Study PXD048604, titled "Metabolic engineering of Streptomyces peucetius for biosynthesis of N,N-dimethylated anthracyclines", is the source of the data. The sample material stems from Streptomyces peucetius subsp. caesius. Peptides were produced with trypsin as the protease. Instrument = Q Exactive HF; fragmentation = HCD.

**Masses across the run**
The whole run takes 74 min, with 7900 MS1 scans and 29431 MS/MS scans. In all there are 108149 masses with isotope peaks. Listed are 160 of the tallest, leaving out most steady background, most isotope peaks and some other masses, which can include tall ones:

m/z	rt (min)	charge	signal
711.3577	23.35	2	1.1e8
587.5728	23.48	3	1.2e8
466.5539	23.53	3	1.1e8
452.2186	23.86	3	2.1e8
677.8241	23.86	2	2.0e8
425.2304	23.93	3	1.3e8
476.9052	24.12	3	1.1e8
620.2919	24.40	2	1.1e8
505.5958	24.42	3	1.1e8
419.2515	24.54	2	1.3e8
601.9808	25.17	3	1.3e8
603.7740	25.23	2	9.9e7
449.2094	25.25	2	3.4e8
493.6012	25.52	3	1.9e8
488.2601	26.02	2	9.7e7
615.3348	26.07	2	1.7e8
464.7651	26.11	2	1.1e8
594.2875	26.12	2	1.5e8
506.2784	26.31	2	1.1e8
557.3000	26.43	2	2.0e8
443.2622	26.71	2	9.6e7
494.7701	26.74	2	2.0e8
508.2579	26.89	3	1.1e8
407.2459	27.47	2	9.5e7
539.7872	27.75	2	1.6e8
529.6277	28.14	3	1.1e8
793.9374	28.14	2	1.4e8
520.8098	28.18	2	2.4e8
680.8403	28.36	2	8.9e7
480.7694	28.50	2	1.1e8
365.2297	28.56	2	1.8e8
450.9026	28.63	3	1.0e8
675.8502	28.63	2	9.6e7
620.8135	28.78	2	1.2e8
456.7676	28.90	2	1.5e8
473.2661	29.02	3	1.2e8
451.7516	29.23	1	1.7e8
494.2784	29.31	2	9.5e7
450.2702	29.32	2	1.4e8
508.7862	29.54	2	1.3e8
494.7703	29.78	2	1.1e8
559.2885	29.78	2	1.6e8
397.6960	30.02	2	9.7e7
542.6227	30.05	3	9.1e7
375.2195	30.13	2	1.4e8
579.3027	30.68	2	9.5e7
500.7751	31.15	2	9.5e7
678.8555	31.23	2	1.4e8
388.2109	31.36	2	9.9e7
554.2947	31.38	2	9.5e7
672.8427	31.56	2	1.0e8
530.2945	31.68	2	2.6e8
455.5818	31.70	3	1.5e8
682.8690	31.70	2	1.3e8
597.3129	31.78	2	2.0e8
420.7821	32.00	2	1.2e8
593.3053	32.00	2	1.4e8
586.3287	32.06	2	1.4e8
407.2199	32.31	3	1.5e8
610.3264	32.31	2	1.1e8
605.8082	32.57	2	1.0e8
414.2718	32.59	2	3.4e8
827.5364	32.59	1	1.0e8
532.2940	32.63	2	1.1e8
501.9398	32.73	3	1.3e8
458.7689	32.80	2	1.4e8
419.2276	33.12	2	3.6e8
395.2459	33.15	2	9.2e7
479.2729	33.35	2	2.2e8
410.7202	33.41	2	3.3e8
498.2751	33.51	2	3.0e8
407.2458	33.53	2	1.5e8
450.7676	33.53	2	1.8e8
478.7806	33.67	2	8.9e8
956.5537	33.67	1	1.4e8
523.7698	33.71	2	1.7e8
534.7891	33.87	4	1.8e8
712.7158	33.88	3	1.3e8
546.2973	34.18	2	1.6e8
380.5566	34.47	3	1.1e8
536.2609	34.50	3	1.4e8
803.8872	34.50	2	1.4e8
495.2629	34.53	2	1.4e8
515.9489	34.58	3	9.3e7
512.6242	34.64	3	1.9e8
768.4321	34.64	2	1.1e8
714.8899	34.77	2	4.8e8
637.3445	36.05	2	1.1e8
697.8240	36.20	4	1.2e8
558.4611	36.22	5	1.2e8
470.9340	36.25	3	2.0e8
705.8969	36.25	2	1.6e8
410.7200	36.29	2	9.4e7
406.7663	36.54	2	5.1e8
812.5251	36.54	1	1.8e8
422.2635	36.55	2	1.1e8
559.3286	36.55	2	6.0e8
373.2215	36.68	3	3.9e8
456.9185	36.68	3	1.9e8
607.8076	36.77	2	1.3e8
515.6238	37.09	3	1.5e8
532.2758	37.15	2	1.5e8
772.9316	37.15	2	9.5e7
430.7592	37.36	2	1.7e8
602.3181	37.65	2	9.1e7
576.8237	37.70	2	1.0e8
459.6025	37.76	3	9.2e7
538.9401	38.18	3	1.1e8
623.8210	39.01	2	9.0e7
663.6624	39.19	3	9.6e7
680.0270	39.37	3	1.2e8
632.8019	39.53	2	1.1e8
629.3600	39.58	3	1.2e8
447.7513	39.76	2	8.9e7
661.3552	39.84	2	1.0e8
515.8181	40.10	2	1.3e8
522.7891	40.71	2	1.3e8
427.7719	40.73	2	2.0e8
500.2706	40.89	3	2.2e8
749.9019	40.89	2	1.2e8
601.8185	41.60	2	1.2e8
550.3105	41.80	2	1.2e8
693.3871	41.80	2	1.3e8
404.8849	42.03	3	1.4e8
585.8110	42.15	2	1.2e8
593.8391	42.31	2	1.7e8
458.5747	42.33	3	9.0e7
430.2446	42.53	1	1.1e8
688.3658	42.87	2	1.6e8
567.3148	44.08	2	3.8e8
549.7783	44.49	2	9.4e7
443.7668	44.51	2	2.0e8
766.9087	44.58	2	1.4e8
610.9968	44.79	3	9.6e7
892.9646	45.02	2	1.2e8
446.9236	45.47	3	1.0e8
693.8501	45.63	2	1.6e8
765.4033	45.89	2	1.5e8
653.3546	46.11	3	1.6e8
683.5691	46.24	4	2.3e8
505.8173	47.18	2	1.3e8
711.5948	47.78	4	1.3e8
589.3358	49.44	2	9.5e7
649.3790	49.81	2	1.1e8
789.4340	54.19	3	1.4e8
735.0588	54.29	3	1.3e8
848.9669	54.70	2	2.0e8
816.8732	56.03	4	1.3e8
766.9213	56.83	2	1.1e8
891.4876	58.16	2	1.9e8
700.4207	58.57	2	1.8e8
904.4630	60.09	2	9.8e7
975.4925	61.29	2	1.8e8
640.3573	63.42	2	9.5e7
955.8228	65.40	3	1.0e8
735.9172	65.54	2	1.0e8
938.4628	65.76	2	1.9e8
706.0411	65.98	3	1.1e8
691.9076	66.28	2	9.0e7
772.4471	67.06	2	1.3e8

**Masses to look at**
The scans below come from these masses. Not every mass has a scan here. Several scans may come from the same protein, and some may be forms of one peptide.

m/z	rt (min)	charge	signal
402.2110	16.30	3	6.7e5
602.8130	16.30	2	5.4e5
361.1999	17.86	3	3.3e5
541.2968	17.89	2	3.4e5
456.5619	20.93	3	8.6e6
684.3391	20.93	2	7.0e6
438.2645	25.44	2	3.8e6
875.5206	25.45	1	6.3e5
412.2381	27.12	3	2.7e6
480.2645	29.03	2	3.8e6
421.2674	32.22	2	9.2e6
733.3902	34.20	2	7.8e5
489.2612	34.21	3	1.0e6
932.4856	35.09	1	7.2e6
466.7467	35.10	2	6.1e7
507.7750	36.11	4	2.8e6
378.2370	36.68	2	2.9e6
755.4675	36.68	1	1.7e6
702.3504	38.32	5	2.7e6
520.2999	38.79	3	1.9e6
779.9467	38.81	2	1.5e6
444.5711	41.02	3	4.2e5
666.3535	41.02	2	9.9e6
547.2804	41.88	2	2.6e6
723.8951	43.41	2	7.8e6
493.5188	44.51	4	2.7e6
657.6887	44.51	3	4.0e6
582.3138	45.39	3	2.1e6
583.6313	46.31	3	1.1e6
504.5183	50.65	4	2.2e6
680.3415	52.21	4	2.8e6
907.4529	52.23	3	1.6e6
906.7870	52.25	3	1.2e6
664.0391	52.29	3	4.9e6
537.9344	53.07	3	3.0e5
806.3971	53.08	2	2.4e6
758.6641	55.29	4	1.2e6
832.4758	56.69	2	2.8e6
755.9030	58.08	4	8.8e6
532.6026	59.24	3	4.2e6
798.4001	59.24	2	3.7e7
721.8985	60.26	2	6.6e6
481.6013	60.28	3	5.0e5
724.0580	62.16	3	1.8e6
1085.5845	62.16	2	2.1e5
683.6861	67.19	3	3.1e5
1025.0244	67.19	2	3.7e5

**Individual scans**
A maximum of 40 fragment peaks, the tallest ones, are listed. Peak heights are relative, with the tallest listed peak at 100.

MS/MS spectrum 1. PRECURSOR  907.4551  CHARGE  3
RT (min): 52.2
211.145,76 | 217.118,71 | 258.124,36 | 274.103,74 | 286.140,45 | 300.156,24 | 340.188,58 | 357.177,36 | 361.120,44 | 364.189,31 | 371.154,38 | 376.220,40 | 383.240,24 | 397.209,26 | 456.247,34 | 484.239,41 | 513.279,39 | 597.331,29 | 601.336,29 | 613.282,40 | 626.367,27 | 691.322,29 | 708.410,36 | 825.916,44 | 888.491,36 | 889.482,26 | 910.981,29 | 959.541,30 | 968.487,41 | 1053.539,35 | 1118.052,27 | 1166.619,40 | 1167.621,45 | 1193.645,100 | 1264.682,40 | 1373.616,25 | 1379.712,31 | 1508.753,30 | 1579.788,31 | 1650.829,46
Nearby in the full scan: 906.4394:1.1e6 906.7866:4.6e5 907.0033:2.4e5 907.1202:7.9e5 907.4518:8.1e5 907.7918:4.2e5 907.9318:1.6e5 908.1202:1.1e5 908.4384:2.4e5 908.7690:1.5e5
Fragment matches: 376.220 = y4; 513.279 = y5 +H; 626.367 = y6 +L; 888.491 = y8 +YV; 959.541 = y9 +A; 1193.645 = y11 +PH; 597.331 = y11^2; 1264.682 = y12 +A; 1379.712 = y13 +D; 1508.753 = y14 +E; 1579.788 = y15 +A; 1650.829 = y16 +A; 825.916 = y16^2; 910.981 = y18^2 +AV; 968.487 = y19^2 +D; 1053.539 = y21^2 +GL; 1118.052 = y22^2 +E; 274.103 = b3 +TGD; 371.154 = b4 +P; 484.239 = b5 +I; 613.282 = b6 +E; 708.410 = y7-NH3; 456.247 = a5; 211.145 = int PI; 286.140 = int GLD; 300.156 = int IEG; 340.188 = int PIE; 357.177 = int GLDA; 397.209 = int PIEG
Peptide call: TGDPIEGLDAVAAEDAPHAYVLHAGTK with an M+2 precursor
Certainty: very high
Source protein: Phosphoribosylamine--glycine ligase (purD, A0ABY6IAW5)

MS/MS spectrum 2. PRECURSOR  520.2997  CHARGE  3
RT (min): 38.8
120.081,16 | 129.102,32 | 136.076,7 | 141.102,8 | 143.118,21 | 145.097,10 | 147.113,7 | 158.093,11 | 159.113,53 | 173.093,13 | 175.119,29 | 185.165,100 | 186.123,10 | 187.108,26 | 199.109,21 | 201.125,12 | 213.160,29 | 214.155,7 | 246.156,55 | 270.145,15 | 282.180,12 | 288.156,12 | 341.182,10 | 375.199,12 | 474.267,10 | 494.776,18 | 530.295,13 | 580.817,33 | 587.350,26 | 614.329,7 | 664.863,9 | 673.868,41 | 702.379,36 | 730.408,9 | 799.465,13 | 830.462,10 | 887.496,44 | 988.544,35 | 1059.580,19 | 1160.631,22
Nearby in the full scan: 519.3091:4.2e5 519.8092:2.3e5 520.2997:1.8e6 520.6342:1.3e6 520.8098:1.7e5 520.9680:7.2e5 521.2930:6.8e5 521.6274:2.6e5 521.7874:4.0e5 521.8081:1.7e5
Fragment matches: 175.119 = y1 +R; 246.156 = y2 +A; 375.199 = y3 +E; 474.267 = y4 +V; 587.350 = y5 +L; 702.379 = y6 +D; 887.496 = y8 +GK; 988.544 = y9 +T; 494.776 = y9^2; 1059.580 = y10 +A; 530.295 = y10^2; 1160.631 = y11 +T; 580.817 = y11^2; 673.868 = y13^2 +SV; 730.408 = y14^2 +L; 213.160 = b2 +VL; 158.093 = y1-NH3; 664.863 = y13-H2O^2; 282.180 = b3-H2O; 185.165 = a2; 145.097 = int TA-CO; 159.113 = int SV-CO; 173.093 = int TA; 186.123 = int GK; 187.108 = int SV; 201.125 = int LS; 270.145 = int SVT-H2O; 288.156 = int SVT
Peptide call: VLSVTATGKDLVEAR
Certainty: very high
Source protein: Phosphoribosylamine--glycine ligase (purD, A0ABY6IAW5)

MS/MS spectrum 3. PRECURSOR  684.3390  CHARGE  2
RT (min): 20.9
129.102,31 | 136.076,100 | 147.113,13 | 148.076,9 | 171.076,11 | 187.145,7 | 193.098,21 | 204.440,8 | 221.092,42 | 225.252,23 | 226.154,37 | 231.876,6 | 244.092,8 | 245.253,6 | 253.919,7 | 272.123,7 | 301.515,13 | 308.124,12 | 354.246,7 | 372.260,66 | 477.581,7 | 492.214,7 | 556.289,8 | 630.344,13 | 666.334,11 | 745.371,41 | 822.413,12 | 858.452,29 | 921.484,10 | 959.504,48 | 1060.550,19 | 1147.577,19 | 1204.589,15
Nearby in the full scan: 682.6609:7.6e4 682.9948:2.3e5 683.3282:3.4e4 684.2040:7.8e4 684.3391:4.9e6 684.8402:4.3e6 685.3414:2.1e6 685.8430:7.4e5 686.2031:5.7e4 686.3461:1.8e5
Fragment matches: 147.113 = y1 +K; 372.260 = y3 +PK; 630.344 = y5 +EE; 745.371 = y6 +D; 858.452 = y7 +I; 959.504 = y8 +T; 1060.550 = y9 +T; 1147.577 = y10 +S; 221.092 = b2 +YG; 308.124 = b3 +S; 129.102 = y1-H2O; 354.246 = y3-H2O; 193.098 = a2; 226.154 = int PK; 136.076 = immonium Y
Peptide call: YGSTTIDEEPKK
Certainty: very high

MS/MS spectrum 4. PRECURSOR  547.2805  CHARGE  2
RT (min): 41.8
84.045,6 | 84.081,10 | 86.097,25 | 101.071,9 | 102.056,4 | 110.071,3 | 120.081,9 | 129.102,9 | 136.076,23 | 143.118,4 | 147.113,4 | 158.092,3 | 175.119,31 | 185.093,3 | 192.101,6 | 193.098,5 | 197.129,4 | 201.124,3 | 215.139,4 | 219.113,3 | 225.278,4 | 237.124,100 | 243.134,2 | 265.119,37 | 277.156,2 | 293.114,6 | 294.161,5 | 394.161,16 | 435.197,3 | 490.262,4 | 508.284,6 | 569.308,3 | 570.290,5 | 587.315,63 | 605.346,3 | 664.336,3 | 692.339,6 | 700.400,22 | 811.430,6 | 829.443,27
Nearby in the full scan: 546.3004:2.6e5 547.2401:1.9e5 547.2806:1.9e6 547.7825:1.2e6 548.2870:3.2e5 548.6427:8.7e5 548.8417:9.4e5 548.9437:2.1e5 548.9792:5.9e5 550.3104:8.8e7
Fragment matches: 175.119 = y1 +R; 490.262 = y4 +SLD; 587.315 = y5 +P; 294.161 = y5^2; 700.400 = y6 +L; 829.443 = y7 +E; 265.119 = b2 +TY; 394.161 = b3 +E; 158.092 = y1-NH3; 569.308 = y5-H2O; 570.290 = y5-NH3; 811.430 = y7-H2O; 237.124 = a2; 185.093 = int PS; 201.124 = int SL; 215.139 = int EL-CO; 243.134 = int EL; 293.114 = int YE; 84.045 = immonium E-H2O; 86.097 = immonium L/I; 102.056 = immonium E; 136.076 = immonium Y
Peptide call: TYELPSLDR
Certainty: very high
Source protein: 1-phosphofructokinase (pfkB, A0ABY6I064)

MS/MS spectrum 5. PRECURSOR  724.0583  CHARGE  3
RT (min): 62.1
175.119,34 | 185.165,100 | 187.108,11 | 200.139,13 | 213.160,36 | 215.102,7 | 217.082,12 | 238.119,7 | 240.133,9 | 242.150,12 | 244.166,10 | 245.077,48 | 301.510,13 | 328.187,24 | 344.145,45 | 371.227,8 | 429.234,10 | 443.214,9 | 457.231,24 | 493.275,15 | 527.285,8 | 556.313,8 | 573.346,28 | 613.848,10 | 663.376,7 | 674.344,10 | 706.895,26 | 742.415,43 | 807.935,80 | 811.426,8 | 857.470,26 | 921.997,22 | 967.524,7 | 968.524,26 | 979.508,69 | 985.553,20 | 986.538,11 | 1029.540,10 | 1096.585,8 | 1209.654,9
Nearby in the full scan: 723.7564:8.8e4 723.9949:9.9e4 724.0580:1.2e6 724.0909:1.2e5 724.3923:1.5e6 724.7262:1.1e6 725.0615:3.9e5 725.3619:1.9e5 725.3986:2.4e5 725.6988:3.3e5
Fragment matches: 175.119 = y1 +R; 573.346 = y4 +ELR; 985.553 = y8; 493.275 = y8^2; 613.848 = y10^2 +LQ; 663.376 = y11^2 +V; 706.895 = y12^2 +S; 742.415 = y13^2 +A; 807.935 = y14^2 +M; 857.470 = y15^2 +V; 921.997 = y16^2 +E; 979.508 = y17^2 +D; 213.160 = b2 +LV; 328.187 = b3 +D; 457.231 = b4 +E; 556.313 = y4-NH3; 967.524 = y8-H2O; 968.524 = y8-NH3; 1096.585 = y9-NH3; 1209.654 = y10-NH3; 185.165 = a2; 429.234 = a4; 187.108 = int SV; 215.102 = int VD; 217.082 = int DE-CO; 242.150 = int LQ; 245.077 = int DE; 344.145 = int VDE; 371.227 = int ASVL; 443.214 = int VDEV
Peptide call: LVDEVMASVLQPTVDELRR
Certainty: very high
Source protein: Phosphoribosylamine--glycine ligase (purD, A0ABY6IAW5)

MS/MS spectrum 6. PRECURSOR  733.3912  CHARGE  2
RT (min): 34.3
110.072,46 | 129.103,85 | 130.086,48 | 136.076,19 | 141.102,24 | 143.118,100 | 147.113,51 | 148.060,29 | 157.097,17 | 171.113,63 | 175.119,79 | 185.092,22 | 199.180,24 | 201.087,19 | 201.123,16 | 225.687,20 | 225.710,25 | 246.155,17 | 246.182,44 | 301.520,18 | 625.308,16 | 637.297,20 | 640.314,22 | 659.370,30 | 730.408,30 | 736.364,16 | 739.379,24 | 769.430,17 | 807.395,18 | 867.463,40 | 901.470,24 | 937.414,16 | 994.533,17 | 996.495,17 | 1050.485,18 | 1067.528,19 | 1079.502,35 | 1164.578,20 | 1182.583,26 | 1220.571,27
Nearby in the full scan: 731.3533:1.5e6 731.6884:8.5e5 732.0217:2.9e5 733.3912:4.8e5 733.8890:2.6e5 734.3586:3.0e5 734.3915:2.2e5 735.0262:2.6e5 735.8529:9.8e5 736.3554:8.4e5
Fragment matches: 147.113 = y1 +K; 246.182 = y2 +V; 659.370 = y6; 730.408 = y7 +A; 867.463 = y8 +H; 996.495 = y9 +E; 1067.528 = y10 +A; 1182.583 = y11 +D; 171.113 = b2 +AV; 736.364 = b7; 807.395 = b8 +A; 1220.571 = b12; 129.103 = y1-H2O; 130.086 = y1-NH3; 1164.578 = y11-H2O; 143.118 = a2; 201.087 = int AE; 110.072 = immonium H
Peptide call: AVLDAEHAGLQDVK
Certainty: very high

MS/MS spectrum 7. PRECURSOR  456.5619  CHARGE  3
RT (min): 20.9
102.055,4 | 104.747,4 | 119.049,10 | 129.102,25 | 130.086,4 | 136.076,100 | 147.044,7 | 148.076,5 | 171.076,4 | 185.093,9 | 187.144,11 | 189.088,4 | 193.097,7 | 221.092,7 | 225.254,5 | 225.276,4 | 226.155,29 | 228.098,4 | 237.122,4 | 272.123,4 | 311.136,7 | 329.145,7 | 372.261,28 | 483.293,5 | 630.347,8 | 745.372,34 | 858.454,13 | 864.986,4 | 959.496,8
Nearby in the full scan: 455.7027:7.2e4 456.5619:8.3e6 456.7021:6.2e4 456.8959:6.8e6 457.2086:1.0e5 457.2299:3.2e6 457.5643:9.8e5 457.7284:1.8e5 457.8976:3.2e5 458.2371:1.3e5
Same neutral mass as scan 3, at another charge and at about the same time. Recurring here: scan 3's b2, y3, y5, y6, y7 and y8.
Fragment matches: 372.261 = y3 +PKK; 630.347 = y5 +EE; 745.372 = y6 +D; 858.454 = y7 +I; 959.496 = y8 +T; 221.092 = b2 +YG; 129.102 = y1-H2O; 130.086 = y1-NH3; 483.293 = y4-H2O; 193.097 = a2; 171.076 = int ST-H2O; 189.088 = int ST; 226.155 = int PK; 102.055 = immonium E; 136.076 = immonium Y
Peptide call: YGSTTIDEEPKK
Certainty: very high

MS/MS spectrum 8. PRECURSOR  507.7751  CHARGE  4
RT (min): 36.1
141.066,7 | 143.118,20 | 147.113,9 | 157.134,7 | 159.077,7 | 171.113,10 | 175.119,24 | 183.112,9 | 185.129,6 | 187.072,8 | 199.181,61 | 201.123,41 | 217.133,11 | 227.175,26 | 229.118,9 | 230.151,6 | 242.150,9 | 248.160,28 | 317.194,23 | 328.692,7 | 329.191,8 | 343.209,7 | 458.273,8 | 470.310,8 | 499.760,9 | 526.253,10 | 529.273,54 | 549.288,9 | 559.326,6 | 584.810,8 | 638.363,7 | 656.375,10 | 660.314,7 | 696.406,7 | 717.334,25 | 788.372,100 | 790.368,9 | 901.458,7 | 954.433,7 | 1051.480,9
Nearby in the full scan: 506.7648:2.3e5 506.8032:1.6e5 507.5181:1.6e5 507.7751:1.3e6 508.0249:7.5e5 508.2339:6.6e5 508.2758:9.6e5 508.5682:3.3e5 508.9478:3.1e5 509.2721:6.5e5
Fragment matches: 175.119 = y1 +R; 171.113 = b2 +AV; 549.288 = b10^2; 584.810 = b11^2 +A; 143.118 = a2
Peptide call: AVLAEHPHLEAVPTLSM[Carbamidomethyl]R
Certainty: very low

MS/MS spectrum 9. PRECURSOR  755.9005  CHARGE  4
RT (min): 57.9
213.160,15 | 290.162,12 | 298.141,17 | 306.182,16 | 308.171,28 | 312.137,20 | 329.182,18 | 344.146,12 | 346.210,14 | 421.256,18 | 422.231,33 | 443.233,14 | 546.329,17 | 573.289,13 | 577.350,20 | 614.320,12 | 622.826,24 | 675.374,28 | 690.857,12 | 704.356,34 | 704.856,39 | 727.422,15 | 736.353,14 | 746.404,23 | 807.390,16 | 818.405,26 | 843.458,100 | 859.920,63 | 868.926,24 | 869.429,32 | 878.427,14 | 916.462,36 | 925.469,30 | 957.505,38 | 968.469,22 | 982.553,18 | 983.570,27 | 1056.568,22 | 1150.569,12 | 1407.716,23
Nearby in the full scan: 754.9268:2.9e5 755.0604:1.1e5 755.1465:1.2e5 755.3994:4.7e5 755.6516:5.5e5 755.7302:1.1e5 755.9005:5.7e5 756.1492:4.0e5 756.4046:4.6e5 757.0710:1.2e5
Fragment matches: 346.210 = y3 +QAK; 546.329 = y5 +TV; 675.374 = y6 +E; 746.404 = y7 +A; 843.458 = y8 +P; 422.231 = y8^2; 957.505 = y9 +N; 1056.568 = y10 +V; 308.171 = b3 +HGI; 421.256 = b4 +I; 577.350 = b6 +GV; 622.826 = b13^2; 1407.716 = b14 +Y; 704.356 = b14^2; 818.405 = b16^2 +PM; 868.926 = b17^2 +T; 925.469 = b18^2 +L; 329.182 = y3-NH3; 290.162 = b3-H2O; 859.920 = b17-H2O^2; 916.462 = b18-H2O^2; 213.160 = int IV; 298.141 = int PAE; 443.233 = int PMTL; 704.856 = b14^2 isotope; 869.429 = b17^2 isotope
Peptide call: HGIIGVGSVDATHYPMTLIVNPAETVQAK with an M+2 precursor
Certainty: very high

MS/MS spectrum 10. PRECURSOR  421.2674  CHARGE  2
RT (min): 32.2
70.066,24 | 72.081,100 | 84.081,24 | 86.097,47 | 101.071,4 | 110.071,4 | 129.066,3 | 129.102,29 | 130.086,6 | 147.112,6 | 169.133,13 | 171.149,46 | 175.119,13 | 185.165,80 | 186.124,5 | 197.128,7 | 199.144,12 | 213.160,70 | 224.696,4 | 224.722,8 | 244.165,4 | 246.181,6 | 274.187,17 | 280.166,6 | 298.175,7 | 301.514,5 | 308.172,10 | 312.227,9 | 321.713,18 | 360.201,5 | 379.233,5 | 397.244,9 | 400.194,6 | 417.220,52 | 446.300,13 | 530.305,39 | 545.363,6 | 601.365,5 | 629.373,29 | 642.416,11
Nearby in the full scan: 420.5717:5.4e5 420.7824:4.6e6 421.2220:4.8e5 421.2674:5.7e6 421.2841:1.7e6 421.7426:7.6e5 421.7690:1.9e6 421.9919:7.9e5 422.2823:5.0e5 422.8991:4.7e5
Fragment matches: 175.119 = y1 +R; 360.201 = y4 +GGA; 417.220 = y5 +G; 530.305 = y6 +I; 629.373 = y7 +V; 213.160 = b2 +VL; 312.227 = b3 +V; 400.194 = y5-NH3; 185.165 = a2; 101.071 = int GA-CO; 129.066 = int GA; 72.081 = immonium V; 86.097 = immonium L/I
Peptide call: VLVIGGGAR
Certainty: very high
Source protein: Phosphoribosylamine--glycine ligase (purD, A0ABY6IAW5)

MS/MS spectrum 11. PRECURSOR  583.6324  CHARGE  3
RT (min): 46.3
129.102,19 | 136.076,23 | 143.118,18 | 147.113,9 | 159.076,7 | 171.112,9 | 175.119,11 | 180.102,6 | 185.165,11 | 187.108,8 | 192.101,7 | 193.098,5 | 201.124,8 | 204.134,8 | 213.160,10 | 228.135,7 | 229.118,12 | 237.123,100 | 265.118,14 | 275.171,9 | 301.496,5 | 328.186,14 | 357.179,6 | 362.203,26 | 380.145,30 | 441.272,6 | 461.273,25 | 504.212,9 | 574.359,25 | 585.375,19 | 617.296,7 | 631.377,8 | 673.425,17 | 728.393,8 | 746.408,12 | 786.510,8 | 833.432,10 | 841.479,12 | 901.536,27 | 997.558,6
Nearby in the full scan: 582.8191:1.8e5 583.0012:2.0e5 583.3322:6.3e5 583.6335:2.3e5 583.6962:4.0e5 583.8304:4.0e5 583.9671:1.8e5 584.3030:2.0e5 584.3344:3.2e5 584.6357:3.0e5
Fragment matches: no assignments
Peptide call: none found
A peptide near this m/z would explain some peaks: TYDLVLVSAGK/2 at m/z 583.33, with 147.113 = y1; 204.134 = y2; 265.118 = b2; 275.171 = y3; 362.203 = y4; 380.145 = b3; 461.273 = y5; 574.359 = y6; 673.425 = y7; 786.510 = y8; 901.536 = y9

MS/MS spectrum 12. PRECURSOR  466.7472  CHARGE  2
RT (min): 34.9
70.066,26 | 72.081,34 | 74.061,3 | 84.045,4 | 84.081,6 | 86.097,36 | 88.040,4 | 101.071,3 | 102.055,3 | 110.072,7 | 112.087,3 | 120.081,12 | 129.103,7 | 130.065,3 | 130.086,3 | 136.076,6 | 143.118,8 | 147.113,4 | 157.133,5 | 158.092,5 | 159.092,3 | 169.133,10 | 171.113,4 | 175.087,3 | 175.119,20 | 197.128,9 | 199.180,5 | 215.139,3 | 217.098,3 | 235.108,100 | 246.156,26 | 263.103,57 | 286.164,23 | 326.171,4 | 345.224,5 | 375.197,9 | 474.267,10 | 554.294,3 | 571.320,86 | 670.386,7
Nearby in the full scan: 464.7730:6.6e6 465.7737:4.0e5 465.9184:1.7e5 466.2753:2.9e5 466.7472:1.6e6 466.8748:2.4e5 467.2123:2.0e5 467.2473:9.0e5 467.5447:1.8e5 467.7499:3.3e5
Fragment matches: 175.119 = y1 +R; 246.156 = y2 +A; 375.197 = y3 +E; 474.267 = y4 +V; 571.320 = y5 +P; 286.164 = y5^2; 670.386 = y6 +V; 263.103 = b2 +DF; 158.092 = y1-NH3; 554.294 = y5-NH3; 88.040 = a1; 235.108 = a2; 169.133 = int VP-CO; 197.128 = int VP; 326.171 = int PVE; 70.066 = immonium P; 72.081 = immonium V; 84.045 = immonium E-H2O; 102.055 = immonium E; 112.087 = immonium R-NH3; 120.081 = immonium F
Peptide call: DFVPVEAR
Certainty: very high

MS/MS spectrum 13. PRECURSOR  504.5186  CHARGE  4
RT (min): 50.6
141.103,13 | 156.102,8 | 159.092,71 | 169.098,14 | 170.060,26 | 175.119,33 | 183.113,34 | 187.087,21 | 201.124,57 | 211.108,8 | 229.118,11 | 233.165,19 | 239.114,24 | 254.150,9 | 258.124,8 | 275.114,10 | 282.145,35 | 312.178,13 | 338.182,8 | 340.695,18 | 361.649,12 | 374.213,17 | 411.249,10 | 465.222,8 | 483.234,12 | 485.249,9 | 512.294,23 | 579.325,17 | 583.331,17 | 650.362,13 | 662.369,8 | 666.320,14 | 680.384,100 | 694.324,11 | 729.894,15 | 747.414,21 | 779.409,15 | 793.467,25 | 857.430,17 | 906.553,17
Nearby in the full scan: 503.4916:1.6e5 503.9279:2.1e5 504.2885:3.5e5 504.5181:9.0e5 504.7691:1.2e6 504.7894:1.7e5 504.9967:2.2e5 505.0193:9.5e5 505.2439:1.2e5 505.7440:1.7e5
Fragment matches: 175.119 = y1 +R; 312.178 = y2 +H; 411.249 = y3 +V; 512.294 = y4 +T; 583.331 = y5 +A; 680.384 = y6 +P; 340.695 = y6^2; 793.467 = y7 +L; 906.553 = y8 +L; 729.894 = y14^2; 229.118 = b2 +EV; 662.369 = y6-H2O; 211.108 = b2-H2O; 282.145 = b3-H2O; 201.124 = a2; 141.103 = int PA-CO; 169.098 = int PA; 258.124 = int AW; 338.182 = int SHL; 159.092 = immonium W
Peptide call: EVAAWGGDVSHLLPATVHR
Certainty: very high
Source protein: Phosphopantetheine adenylyltransferase (coaD, A0ABY6II55)

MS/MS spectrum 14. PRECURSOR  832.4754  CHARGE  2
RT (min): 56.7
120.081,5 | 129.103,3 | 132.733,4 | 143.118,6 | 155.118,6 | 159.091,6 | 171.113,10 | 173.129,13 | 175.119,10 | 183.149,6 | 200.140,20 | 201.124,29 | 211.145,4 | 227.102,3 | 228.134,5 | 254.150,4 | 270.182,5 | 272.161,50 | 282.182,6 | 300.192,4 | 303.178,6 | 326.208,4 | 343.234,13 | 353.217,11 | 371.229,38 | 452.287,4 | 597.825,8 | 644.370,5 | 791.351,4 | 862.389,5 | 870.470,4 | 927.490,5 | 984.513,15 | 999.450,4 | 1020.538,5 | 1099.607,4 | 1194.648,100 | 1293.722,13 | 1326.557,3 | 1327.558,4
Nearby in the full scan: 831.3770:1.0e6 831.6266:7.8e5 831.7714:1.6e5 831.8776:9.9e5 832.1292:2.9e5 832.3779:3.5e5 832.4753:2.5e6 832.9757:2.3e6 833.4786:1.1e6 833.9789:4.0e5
Fragment matches: 175.119 = y1 +R; 644.370 = y6; 870.470 = y8 +PE; 927.490 = y9 +G; 984.513 = y10 +G; 1194.648 = y12 +PL; 597.825 = y12^2; 1293.722 = y13 +V; 201.124 = b2 +TV; 272.161 = b3 +A; 371.229 = b4 +V; 254.150 = b3-H2O; 353.217 = b4-H2O; 452.287 = b5-H2O; 173.129 = a2; 343.234 = a4; 143.118 = int VA-CO; 171.113 = int VA; 183.149 = int PL-CO; 211.145 = int PL; 227.102 = int PE; 228.134 = int LGG; 270.182 = int VAV
Peptide call: TVAVVPLGGPEGALLDR
Certainty: very high
Source protein: 1-phosphofructokinase (pfkB, A0ABY6I064)

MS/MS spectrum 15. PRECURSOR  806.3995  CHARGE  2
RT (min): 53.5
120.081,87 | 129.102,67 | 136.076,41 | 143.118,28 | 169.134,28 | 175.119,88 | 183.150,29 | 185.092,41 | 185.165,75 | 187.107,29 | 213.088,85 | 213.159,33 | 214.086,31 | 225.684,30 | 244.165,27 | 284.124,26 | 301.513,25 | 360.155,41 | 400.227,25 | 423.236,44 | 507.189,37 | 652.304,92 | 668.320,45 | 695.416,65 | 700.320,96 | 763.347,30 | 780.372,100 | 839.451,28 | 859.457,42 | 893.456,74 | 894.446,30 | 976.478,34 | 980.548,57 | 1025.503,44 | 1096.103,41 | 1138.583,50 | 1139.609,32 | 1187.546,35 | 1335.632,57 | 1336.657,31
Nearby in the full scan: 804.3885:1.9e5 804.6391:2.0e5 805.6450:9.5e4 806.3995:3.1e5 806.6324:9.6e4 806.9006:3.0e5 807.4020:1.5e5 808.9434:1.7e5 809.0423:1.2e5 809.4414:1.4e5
Fragment matches: 175.119 = y1 +R; 423.236 = y3 +FT; 652.304 = y6 +GGD; 780.372 = y7 +Q; 893.456 = y8 +L; 1187.546 = y10 +FM[Oxidation]; 700.320 = y12^2 +PD; 213.159 = b2 +VI; 763.347 = y7-NH3; 1335.632 = y12-CH4SO; 668.320 = y12-CH4SO^2; 185.165 = a2; 360.155 = int PDF; 507.189 = int PDFM[Oxidation]; 120.081 = immonium F
Peptide call: VIPDFM[Oxidation]LQGGDFTR
Certainty: very high

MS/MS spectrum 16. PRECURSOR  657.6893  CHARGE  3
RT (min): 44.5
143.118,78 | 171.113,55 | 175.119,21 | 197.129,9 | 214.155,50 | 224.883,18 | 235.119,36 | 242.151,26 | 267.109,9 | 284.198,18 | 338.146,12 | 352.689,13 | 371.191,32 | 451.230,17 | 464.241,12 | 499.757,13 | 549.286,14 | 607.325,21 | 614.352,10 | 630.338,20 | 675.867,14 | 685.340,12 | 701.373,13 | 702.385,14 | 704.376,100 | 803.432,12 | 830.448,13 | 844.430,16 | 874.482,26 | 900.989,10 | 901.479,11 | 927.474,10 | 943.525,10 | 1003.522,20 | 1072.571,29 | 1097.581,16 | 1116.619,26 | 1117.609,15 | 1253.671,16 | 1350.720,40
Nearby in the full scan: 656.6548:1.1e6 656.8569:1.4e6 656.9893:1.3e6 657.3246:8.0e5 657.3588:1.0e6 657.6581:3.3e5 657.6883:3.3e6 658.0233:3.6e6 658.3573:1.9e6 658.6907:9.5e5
Fragment matches: 175.119 = y1 +R; 607.325 = y5; 704.376 = y6 +P; 352.689 = y6^2; 803.432 = y7 +V; 874.482 = y8 +A; 1003.522 = y9 +E; 1116.619 = y10 +L; 1253.671 = y11 +H; 1350.720 = y12 +P; 675.867 = y12^2; 844.430 = y15^2 +AEH; 900.989 = y16^2 +L; 171.113 = b2 +AV; 284.198 = b3 +L; 1097.581 = b10; 549.286 = b10^2; 143.118 = a2; 197.129 = int VP; 235.119 = int HP; 267.109 = int EH; 338.146 = int AEH; 451.230 = int LAEH
Peptide call: AVLAEHPHLEAVPTLSMR
Certainty: very high

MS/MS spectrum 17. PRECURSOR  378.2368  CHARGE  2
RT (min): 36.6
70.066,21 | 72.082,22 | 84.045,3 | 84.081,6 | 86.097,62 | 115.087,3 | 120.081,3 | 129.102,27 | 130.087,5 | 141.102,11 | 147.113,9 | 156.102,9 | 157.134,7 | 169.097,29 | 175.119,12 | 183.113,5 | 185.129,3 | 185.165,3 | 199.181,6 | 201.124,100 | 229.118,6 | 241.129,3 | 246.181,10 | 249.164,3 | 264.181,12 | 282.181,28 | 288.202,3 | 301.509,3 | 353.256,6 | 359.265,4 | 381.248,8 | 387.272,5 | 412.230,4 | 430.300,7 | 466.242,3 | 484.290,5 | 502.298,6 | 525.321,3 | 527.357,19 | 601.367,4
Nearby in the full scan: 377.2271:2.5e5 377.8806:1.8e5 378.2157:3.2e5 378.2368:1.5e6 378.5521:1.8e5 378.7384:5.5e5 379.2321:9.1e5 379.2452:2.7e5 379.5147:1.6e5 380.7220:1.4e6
Fragment matches: 147.113 = y1 +K; 246.181 = y2 +V; 359.265 = y3 +I; 430.300 = y4 +A; 527.357 = y5 +P; 264.181 = y5^2; 229.118 = b2 +DI; 129.102 = y1-H2O; 130.087 = y1-NH3; 201.124 = a2; 141.102 = int PA-CO; 157.134 = int AI-CO; 169.097 = int PA; 185.129 = int AI; 282.181 = int IPA; 381.248 = int PAIV; 70.066 = immonium P; 72.082 = immonium V; 84.081 = immonium K-NH3; 86.097 = immonium L/I
Peptide call: DIPAIVK
Certainty: very high
Source protein: Phosphopantetheine adenylyltransferase (coaD, A0ABY6II55)

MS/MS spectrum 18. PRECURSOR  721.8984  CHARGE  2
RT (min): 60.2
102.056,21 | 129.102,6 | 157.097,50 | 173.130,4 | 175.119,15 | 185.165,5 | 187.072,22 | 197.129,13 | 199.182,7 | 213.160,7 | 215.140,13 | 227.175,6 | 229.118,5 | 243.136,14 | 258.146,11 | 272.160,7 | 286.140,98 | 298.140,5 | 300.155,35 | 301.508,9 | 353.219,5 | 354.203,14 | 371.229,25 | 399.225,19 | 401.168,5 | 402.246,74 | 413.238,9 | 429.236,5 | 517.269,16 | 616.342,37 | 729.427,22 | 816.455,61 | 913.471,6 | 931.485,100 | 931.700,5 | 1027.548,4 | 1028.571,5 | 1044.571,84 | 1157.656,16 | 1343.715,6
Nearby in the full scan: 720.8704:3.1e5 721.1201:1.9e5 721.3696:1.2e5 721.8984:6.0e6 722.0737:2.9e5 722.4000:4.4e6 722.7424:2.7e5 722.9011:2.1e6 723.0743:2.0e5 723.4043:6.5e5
Fragment matches: 175.119 = y1 +R; 402.246 = y4 +GGL; 517.269 = y5 +D; 616.342 = y6 +V; 729.427 = y7 +I; 816.455 = y8 +S; 931.485 = y9 +D; 1044.571 = y10 +L; 1157.656 = y11 +I; 1343.715 = y13 +GE; 157.097 = b2 +VG; 286.140 = b3 +E; 399.225 = b4 +I; 913.471 = y9-H2O; 1027.548 = y10-NH3; 129.102 = a2; 258.146 = a3; 371.229 = a4; 185.165 = int IV-CO; 187.072 = int GE; 199.182 = int IL-CO; 213.160 = int IV; 215.140 = int EI-CO; 227.175 = int IL; 229.118 = int LD; 243.136 = int EI; 300.155 = int GEI; 413.238 = int GEIL; 429.236 = int ILDS; 102.056 = immonium E
Peptide call: VGEILDSIVDGGLR
Certainty: very high

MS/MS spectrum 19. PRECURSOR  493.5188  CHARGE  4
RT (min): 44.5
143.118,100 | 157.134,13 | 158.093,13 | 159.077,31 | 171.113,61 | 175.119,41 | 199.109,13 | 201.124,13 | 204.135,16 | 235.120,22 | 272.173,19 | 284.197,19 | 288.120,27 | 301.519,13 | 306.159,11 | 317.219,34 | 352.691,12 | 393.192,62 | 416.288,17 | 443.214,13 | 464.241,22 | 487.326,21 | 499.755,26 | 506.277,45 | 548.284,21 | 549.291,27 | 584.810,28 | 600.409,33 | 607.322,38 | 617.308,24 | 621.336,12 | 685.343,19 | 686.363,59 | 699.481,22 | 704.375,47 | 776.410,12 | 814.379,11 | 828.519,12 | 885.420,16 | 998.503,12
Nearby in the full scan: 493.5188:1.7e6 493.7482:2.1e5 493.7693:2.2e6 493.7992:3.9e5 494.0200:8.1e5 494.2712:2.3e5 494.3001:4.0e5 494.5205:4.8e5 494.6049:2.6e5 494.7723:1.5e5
The same neutral mass as scan 16, in a different charge state and at about the same time. The peaks in common include scan 16's b2, b3, b10^2, y1, y5, y6 and y6^2.
Fragment matches: 175.119 = y1 +R; 306.159 = y2 +M; 393.192 = y3 +S; 506.277 = y4 +L; 607.322 = y5 +T; 704.375 = y6 +P; 352.691 = y6^2; 171.113 = b2 +AV; 284.197 = b3 +L; 621.336 = b6 +AEH; 549.291 = b10^2; 584.810 = b11^2 +A; 158.093 = y1-NH3; 686.363 = y6-H2O; 143.118 = a2; 199.109 = int PT; 201.124 = int LS; 235.120 = int HP; 548.284 = int PHLEA
Peptide call: AVLAEHPHLEAVPTLSMR
Certainty: very high

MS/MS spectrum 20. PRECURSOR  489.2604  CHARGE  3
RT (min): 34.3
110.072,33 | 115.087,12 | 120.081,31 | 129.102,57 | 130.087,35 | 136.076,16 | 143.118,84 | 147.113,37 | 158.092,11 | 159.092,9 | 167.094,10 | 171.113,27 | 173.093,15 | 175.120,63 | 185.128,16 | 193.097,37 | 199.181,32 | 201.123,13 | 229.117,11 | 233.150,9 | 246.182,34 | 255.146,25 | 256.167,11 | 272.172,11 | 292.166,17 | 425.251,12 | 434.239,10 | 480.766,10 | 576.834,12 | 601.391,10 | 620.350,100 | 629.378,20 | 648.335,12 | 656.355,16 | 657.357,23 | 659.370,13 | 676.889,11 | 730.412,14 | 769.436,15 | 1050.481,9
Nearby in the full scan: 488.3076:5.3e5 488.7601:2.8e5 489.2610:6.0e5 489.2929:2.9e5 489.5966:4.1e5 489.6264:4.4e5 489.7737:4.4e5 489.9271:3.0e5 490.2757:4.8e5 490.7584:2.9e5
The same neutral mass as scan 6, in a different charge state and at about the same time. Recurring here: that scan's b2, y1, y2, y6 and y7.
Fragment matches: 147.113 = y1 +K; 246.182 = y2 +V; 659.370 = y6; 730.412 = y7 +A; 434.239 = y8^2 +H; 648.335 = y12^2; 171.113 = b2 +AV; 129.102 = y1-H2O; 130.087 = y1-NH3; 143.118 = a2; 110.072 = immonium H
Peptide call: AVLDAEHAGLQDVK
Certainty: high

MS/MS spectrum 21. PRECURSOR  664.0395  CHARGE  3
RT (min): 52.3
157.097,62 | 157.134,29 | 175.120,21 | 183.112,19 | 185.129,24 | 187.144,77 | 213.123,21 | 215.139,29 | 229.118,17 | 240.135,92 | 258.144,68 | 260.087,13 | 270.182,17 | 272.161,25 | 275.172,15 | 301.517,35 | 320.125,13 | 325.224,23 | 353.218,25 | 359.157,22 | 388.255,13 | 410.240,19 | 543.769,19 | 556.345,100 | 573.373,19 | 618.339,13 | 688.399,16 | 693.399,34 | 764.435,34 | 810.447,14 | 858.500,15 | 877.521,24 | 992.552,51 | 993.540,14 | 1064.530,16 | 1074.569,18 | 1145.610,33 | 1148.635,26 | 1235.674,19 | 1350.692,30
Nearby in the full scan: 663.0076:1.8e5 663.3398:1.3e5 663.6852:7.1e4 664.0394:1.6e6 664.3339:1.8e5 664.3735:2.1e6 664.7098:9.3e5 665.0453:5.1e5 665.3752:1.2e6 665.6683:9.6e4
Fragment matches: 275.172 = y2 +QK; 388.255 = y3 +L; 556.345 = y5 +PA; 693.399 = y6 +H; 764.435 = y7 +A; 877.521 = y8 +I; 992.552 = y9 +D; 1148.635 = y11 +GV; 1235.674 = y12 +S; 618.339 = y12^2; 1350.692 = y13 +D; 810.447 = y16^2 +GVL; 157.097 = b2 +GV; 258.144 = b3 +T; 240.135 = b3-H2O; 353.218 = b4-H2O; 410.240 = b5-H2O; 157.134 = int IA-CO; 185.129 = int IA; 187.144 = int TI-CO; 215.139 = int TI; 229.118 = int LD; 260.087 = int DSG; 270.182 = int IGV; 272.161 = int TIG; 359.157 = int DSGV
Peptide call: GVTIGVLDSGVDIAHPALQK
Certainty: very high

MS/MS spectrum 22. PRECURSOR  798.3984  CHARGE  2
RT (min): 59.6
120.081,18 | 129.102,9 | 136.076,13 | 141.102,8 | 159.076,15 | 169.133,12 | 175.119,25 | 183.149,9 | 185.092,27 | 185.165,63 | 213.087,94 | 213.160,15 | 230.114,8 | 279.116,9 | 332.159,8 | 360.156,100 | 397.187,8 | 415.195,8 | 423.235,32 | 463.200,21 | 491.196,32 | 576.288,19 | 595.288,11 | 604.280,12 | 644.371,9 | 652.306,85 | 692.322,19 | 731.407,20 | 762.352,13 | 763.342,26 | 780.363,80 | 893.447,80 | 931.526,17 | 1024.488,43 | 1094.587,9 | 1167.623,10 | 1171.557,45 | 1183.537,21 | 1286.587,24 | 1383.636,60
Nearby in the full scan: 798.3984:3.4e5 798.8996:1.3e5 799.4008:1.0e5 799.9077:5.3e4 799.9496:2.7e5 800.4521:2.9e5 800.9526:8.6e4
Relative to scan 15, this peptide measures about 16.00 Da lighter. Shared peaks include that scan's b2, y1, y3, y6, y7 and y8. Moved by the same mass, divided by the ion's charge: scan 15's y10 to 1171.557, y12^2 to 692.322.
Fragment matches: 175.119 = y1 +R; 423.235 = y3 +FT; 595.288 = y5 +GD; 652.306 = y6 +G; 780.363 = y7 +Q; 893.447 = y8 +L; 1024.488 = y9 +M; 1171.557 = y10 +F; 1286.587 = y11 +D; 1383.636 = y12 +P; 692.322 = y12^2; 213.160 = b2 +VI; 762.352 = y7-H2O; 763.342 = y7-NH3; 185.165 = a2; 185.092 = int PD-CO; 213.087 = int PD; 279.116 = int FM; 360.156 = int PDF; 491.196 = int PDFM; 604.280 = int PDFML; 120.081 = immonium F
Peptide call: VIPDFMLQGGDFTR
Certainty: very high

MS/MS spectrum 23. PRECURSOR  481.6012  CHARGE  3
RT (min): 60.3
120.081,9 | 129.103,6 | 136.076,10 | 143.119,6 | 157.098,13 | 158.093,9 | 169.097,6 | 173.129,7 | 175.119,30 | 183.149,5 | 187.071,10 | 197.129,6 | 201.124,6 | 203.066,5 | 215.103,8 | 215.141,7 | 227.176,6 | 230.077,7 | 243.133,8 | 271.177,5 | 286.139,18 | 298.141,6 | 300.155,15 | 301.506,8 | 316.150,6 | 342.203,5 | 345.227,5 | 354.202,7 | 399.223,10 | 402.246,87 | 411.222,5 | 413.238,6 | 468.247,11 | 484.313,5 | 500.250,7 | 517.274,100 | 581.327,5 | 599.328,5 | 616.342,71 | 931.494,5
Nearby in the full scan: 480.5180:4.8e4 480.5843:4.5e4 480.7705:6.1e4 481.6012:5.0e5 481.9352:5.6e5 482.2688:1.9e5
The same neutral mass as scan 18, in a different charge state and at about the same time. Shared peaks include that scan's b2, b3, b4, y1, y4, y5, y6 and y9.
Fragment matches: 175.119 = y1 +R; 345.227 = y3 +GL; 402.246 = y4 +G; 517.274 = y5 +D; 616.342 = y6 +V; 931.494 = y9 +DSI; 157.098 = b2 +VG; 286.139 = b3 +E; 399.223 = b4 +I; 158.093 = y1-NH3; 271.177 = y2-NH3; 500.250 = y5-NH3; 129.103 = a2; 173.129 = int SI-CO; 187.071 = int GE; 201.124 = int SI; 203.066 = int DS; 215.103 = int VD; 215.141 = int EI-CO; 227.176 = int IL; 230.077 = int DGG; 243.133 = int EI; 298.141 = int LDS-H2O; 300.155 = int GEI; 316.150 = int LDS; 342.203 = int ILD; 413.238 = int GEIL
Peptide call: VGEILDSIVDGGLR
Certainty: very high

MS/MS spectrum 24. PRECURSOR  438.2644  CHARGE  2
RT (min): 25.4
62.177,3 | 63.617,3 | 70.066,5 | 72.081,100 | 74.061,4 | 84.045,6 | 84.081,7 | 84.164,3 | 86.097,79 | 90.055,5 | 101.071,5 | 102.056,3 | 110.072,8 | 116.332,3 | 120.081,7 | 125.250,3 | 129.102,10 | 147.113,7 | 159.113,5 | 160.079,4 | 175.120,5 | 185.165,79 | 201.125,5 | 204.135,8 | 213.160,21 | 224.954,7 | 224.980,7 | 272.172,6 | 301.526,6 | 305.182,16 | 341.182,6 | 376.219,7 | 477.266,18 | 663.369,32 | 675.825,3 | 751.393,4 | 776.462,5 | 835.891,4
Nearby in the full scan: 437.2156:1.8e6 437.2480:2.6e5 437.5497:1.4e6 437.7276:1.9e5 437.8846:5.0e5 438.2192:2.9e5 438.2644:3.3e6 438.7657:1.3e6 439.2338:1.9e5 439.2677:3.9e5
Against scan 2, the neutral mass is about 683.36 Da lighter. Shared peaks include that scan's b2. Shifted by that mass: that scan's y8 to 204.135 (y2 here), y9 to 305.182 (y3 here), y10 to 376.219 (y4 here), y11 to 477.266 (y5 here).
Fragment matches: 147.113 = y1 +K; 204.135 = y2 +G; 305.182 = y3 +T; 376.219 = y4 +A; 477.266 = y5 +T; 663.369 = y7 +SV; 213.160 = b2 +VL; 129.102 = y1-H2O; 185.165 = a2; 201.125 = int LS; 72.081 = immonium V; 74.061 = immonium T; 84.081 = immonium K-NH3; 86.097 = immonium L/I
Peptide call: VLSVTATGK
Certainty: very high
Source protein: Phosphoribosylamine--glycine ligase (purD, A0ABY6IAW5)

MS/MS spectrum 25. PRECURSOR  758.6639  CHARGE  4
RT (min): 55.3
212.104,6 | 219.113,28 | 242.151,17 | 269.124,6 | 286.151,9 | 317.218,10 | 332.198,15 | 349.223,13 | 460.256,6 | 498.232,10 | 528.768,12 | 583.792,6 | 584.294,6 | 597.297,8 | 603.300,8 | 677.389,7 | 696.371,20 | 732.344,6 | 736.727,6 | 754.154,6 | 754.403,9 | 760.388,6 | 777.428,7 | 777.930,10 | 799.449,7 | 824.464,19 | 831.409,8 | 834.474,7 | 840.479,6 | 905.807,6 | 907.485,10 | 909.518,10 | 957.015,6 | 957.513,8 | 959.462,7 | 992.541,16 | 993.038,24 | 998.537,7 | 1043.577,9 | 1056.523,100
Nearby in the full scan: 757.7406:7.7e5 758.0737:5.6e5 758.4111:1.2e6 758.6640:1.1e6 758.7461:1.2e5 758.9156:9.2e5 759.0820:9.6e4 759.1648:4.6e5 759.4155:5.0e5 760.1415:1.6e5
Fragment matches: 317.218 = y3 +AVK; 677.389 = y14^2; 777.428 = y16^2 +AE; 998.537 = y20^2; 286.151 = b2 +ER; 498.232 = b4 +PD; 597.297 = b5 +V; 696.371 = b6 +V; 824.464 = b7 +K; 269.124 = b2-NH3; 754.154 = precursor-NH3^4; 754.403 = precursor-NH3^4 isotope; 777.930 = y16^2 isotope
Peptide call: ERPDVVKPNAEELAEAVGRPLATVGDAVK with an M+1 precursor
Certainty: high
Source protein: 1-phosphofructokinase (pfkB, A0ABY6I064)

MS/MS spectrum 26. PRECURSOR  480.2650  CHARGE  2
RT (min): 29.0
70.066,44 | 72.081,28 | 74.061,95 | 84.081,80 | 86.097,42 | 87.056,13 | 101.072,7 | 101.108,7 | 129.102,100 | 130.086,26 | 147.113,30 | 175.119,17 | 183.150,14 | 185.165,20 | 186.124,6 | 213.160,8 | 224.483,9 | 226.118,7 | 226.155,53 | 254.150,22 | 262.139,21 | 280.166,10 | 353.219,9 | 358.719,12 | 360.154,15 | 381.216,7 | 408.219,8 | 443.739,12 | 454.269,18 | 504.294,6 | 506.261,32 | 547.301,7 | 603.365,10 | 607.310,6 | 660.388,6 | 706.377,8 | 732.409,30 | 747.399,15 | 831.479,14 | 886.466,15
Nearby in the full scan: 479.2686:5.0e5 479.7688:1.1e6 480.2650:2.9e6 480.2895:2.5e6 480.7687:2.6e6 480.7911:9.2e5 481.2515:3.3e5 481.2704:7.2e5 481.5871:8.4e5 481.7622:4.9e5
Fragment matches: no assignments
Peptide call: no peptide assigned

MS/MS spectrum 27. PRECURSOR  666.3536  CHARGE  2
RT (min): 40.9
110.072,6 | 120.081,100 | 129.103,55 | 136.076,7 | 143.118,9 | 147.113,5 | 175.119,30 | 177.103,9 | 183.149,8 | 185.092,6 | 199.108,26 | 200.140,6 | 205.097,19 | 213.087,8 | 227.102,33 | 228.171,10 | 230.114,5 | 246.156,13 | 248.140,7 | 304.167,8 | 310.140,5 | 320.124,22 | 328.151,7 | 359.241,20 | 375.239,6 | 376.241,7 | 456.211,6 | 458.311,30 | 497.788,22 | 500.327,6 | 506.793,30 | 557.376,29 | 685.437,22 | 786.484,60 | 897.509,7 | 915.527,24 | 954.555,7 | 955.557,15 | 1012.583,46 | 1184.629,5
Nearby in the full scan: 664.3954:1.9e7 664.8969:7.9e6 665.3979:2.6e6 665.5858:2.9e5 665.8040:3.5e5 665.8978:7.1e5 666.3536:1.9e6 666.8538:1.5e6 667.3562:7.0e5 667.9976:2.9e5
Fragment matches: 175.119 = y1 +R; 246.156 = y2 +A; 359.241 = y3 +L; 458.311 = y4 +V; 557.376 = y5 +V; 685.437 = y6 +Q; 786.484 = y7 +T; 915.527 = y8 +E; 1012.583 = y9 +P; 506.793 = y9^2; 1184.629 = y11 +GD; 205.097 = b2 +FG; 320.124 = b3 +D; 897.509 = y8-H2O; 497.788 = y9-H2O^2; 177.103 = a2; 185.092 = int DP-CO; 199.108 = int PE-CO; 213.087 = int DP; 227.102 = int PE; 230.114 = int TQ; 310.140 = int PET-H2O; 328.151 = int PET; 456.211 = int PETQ; 120.081 = immonium F
Peptide call: FGDPETQVVLAR
Certainty: very high
Source protein: Phosphoribosylamine--glycine ligase (purD, A0ABY6IAW5)

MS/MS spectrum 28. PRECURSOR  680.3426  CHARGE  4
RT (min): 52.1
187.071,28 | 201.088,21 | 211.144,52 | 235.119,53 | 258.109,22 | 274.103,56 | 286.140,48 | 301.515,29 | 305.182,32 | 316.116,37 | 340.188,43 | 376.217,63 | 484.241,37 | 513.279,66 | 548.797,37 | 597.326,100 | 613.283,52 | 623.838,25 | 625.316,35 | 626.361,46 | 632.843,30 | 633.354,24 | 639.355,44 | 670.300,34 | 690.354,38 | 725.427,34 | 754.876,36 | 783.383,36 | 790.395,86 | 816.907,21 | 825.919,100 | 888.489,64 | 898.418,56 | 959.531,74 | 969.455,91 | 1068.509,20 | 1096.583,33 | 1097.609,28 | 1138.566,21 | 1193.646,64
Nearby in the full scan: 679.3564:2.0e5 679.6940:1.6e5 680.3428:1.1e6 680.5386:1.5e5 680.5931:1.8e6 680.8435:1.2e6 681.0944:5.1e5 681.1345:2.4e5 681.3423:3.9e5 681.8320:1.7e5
Fragment matches: 305.182 = y3 +GTK; 376.217 = y4 +A; 513.279 = y5 +H; 626.361 = y6 +L; 725.427 = y7 +V; 888.489 = y8 +Y; 959.531 = y9 +A; 1096.583 = y10 +H; 548.797 = y10^2; 1193.646 = y11 +P; 597.326 = y11^2; 632.843 = y12^2 +A; 690.354 = y13^2 +D; 754.876 = y14^2 +E; 790.395 = y15^2 +A; 825.919 = y16^2 +A; 274.103 = b3 +TGD; 484.241 = b5 +PI; 613.283 = b6 +E; 670.300 = b7 +G; 783.383 = b8 +L; 898.418 = b9 +D; 969.455 = b10 +A; 1068.509 = b11 +V; 623.838 = y12-H2O^2; 816.907 = y16-H2O^2; 187.071 = int EG; 201.088 = int AE; 211.144 = int PI; 235.119 = int PH; 286.140 = int GLD; 316.116 = int AED; 340.188 = int PIE; 625.316 = int PIEGLD
Peptide call: TGDPIEGLDAVAAEDAPHAYVLHAGTK
Certainty: very high
Source protein: Phosphoribosylamine--glycine ligase (purD, A0ABY6IAW5)

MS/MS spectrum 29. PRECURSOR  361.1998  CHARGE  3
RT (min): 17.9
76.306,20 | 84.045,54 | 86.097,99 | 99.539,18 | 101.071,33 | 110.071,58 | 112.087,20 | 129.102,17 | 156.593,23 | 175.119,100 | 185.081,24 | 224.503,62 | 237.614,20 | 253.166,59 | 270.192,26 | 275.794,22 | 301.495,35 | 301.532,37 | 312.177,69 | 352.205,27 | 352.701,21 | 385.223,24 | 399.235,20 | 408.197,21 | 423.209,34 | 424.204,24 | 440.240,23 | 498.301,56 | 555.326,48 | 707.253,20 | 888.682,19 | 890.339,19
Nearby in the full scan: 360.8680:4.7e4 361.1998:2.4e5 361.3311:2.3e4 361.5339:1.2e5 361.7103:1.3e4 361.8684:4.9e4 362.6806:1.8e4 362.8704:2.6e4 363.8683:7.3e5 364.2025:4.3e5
Fragment matches: 175.119 = y1 +R; 312.177 = y2 +H; 156.593 = y2^2; 440.240 = y3 +Q; 270.192 = b2 +IR; 498.301 = b4 +LD; 555.326 = b5 +G; 423.209 = y3-NH3; 253.166 = b2-NH3; 385.223 = int RLD; 84.045 = immonium Q-NH3; 86.097 = immonium L/I; 101.071 = immonium Q; 110.071 = immonium H; 112.087 = immonium R-NH3
Peptide call: IRLDGSQHR
Certainty: very high
Source protein: Phosphoribosylamine--glycine ligase (purD, A0ABY6IAW5)

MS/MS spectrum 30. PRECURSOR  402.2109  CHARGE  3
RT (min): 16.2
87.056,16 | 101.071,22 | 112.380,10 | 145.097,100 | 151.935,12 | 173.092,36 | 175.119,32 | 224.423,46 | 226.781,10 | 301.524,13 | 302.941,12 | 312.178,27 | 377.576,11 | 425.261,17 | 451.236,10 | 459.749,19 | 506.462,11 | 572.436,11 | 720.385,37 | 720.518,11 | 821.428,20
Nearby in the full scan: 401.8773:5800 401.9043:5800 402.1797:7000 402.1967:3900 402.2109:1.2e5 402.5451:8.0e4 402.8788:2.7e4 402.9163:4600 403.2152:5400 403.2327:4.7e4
Fragment matches: 175.119 = y1 +R; 312.178 = y2 +H; 425.261 = y3 +I; 720.385 = y6 +GTH; 821.428 = y7 +T; 459.749 = y8^2 +P; 173.092 = b2 +TA; 451.236 = y8-NH3^2; 145.097 = a2; 87.056 = immonium N
Peptide call: TANPTGTHIHR
Certainty: very high

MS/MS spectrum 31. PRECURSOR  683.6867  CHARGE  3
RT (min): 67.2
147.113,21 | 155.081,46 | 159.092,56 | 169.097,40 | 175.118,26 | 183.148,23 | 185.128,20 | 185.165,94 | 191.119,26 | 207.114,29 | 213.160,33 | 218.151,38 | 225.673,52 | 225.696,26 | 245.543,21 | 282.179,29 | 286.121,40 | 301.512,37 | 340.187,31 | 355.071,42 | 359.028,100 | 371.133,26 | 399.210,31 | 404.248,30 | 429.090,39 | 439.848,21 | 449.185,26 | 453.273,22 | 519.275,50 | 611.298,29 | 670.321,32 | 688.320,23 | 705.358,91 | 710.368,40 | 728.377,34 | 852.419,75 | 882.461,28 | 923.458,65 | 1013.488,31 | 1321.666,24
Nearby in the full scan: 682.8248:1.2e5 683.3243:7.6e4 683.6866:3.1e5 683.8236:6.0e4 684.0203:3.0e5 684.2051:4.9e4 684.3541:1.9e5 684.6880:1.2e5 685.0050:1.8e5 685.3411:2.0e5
Fragment matches: 147.113 = y1 +K; 218.151 = y2 +A; 404.248 = y4 +SV; 519.275 = y5 +D; 705.358 = y6 +W; 852.419 = y7 +F; 923.458 = y8 +A; 1321.666 = y12; 213.160 = b2 +LV; 728.377 = b7; 882.461 = b9 +PG; 1013.488 = b10 +M; 688.320 = y6-NH3; 611.298 = b6-H2O; 710.368 = b7-H2O; 185.165 = a2; 155.081 = int PG; 185.128 = int LA; 286.121 = int PGM; 159.092 = immonium W
Peptide call: LVGEETVPGMLAFWDSVAK
Certainty: very high

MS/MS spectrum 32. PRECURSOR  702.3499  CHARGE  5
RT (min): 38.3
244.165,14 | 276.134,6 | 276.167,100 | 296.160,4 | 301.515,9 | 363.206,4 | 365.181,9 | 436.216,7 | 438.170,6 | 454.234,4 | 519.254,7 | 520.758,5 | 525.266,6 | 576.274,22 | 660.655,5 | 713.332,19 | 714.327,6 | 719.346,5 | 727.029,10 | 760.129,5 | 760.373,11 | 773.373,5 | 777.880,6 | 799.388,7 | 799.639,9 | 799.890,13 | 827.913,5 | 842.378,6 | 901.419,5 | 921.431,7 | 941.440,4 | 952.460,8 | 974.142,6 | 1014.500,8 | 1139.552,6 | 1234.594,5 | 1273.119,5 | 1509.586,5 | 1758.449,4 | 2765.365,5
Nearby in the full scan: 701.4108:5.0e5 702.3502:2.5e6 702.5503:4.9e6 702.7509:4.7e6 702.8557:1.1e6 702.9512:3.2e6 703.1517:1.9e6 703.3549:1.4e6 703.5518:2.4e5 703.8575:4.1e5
Fragment matches: 276.167 = y2 +TR; 519.254 = y5 +AGD; 576.274 = y6 +G; 713.332 = y7 +H; 842.378 = y8 +E; 941.440 = y9 +V; 520.758 = y10^2 +V; 1234.594 = b24^2; 952.460 = y17-NH3^2; 296.160 = b3-H2O; 454.234 = b5-H2O; 525.266 = b6-H2O
Peptide call: EALSAAADKGDTTVTVGVRPEHFDVVEHGAGDTR
Certainty: low

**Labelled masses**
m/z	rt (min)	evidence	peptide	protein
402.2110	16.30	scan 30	TANPTGTHIHR	-
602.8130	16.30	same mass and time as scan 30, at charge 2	TANPTGTHIHR	-
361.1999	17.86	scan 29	IRLDGSQHR	purD
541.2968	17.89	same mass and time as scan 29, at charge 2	IRLDGSQHR	purD
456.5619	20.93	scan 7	YGSTTIDEEPKK	-
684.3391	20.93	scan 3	YGSTTIDEEPKK	-
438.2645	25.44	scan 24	VLSVTATGK	purD
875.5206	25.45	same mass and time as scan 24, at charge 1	VLSVTATGK	purD
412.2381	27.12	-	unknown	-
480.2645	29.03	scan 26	unknown	-
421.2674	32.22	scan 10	VLVIGGGAR	purD
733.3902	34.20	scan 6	AVLDAEHAGLQDVK	-
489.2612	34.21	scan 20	AVLDAEHAGLQDVK	-
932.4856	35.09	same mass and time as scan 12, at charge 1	DFVPVEAR	-
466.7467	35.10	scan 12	DFVPVEAR	-
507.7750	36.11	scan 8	AVLAEHPHLEAVPTLSM[Carbamidomethyl]R (only a guess)	-
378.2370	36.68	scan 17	DIPAIVK	coaD
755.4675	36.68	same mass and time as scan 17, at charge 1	DIPAIVK	coaD
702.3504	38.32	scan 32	EALSAAADKGDTTVTVGVRPEHFDVVEHGAGDTR (uncertain)	-
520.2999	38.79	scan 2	VLSVTATGKDLVEAR	purD
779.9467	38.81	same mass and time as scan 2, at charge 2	VLSVTATGKDLVEAR	purD
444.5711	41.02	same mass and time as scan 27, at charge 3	FGDPETQVVLAR	purD
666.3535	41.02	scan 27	FGDPETQVVLAR	purD
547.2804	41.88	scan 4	TYELPSLDR	pfkB
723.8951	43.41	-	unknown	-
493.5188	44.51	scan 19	AVLAEHPHLEAVPTLSMR	-
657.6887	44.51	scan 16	AVLAEHPHLEAVPTLSMR	-
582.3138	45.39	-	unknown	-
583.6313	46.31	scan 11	unknown	-
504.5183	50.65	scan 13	EVAAWGGDVSHLLPATVHR	coaD
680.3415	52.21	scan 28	TGDPIEGLDAVAAEDAPHAYVLHAGTK	purD
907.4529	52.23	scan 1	TGDPIEGLDAVAAEDAPHAYVLHAGTK with an M+2 precursor	purD
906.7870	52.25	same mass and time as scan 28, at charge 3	TGDPIEGLDAVAAEDAPHAYVLHAGTK	purD
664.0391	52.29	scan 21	GVTIGVLDSGVDIAHPALQK	-
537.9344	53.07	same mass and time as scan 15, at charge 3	VIPDFM[Oxidation]LQGGDFTR	-
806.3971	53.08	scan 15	VIPDFM[Oxidation]LQGGDFTR	-
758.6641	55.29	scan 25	ERPDVVKPNAEELAEAVGRPLATVGDAVK with an M+1 precursor	pfkB
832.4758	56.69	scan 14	TVAVVPLGGPEGALLDR	pfkB
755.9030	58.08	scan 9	HGIIGVGSVDATHYPMTLIVNPAETVQAK with an M+2 precursor	-
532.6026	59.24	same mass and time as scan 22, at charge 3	VIPDFMLQGGDFTR	-
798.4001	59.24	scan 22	VIPDFMLQGGDFTR	-
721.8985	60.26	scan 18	VGEILDSIVDGGLR	-
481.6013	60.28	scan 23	VGEILDSIVDGGLR	-
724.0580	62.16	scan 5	LVDEVMASVLQPTVDELRR	purD
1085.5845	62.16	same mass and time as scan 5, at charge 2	LVDEVMASVLQPTVDELRR	purD
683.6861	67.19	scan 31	LVGEETVPGMLAFWDSVAK	-
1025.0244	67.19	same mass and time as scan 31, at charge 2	LVGEETVPGMLAFWDSVAK	-

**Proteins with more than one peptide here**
- Scans 1, 2, 5, 10, 24, 27, 28 and 29: 7 peptides of Phosphoribosylamine--glycine ligase (purD, A0ABY6IAW5). These scans cover residues 3-11, 231-249, 278-289, 335-361, 374-388 and 398-406 of its 416 residues.
- Scans 4, 14 and 25: 3 peptides of 1-phosphofructokinase (pfkB, A0ABY6I064). These scans cover residues 14-22, 53-69 and 176-204 of its 315 residues.
- Scans 13 and 17: 2 peptides of Phosphopantetheine adenylyltransferase (coaD, A0ABY6II55). These scans cover residues 81-87 and 132-150 of its 160 residues.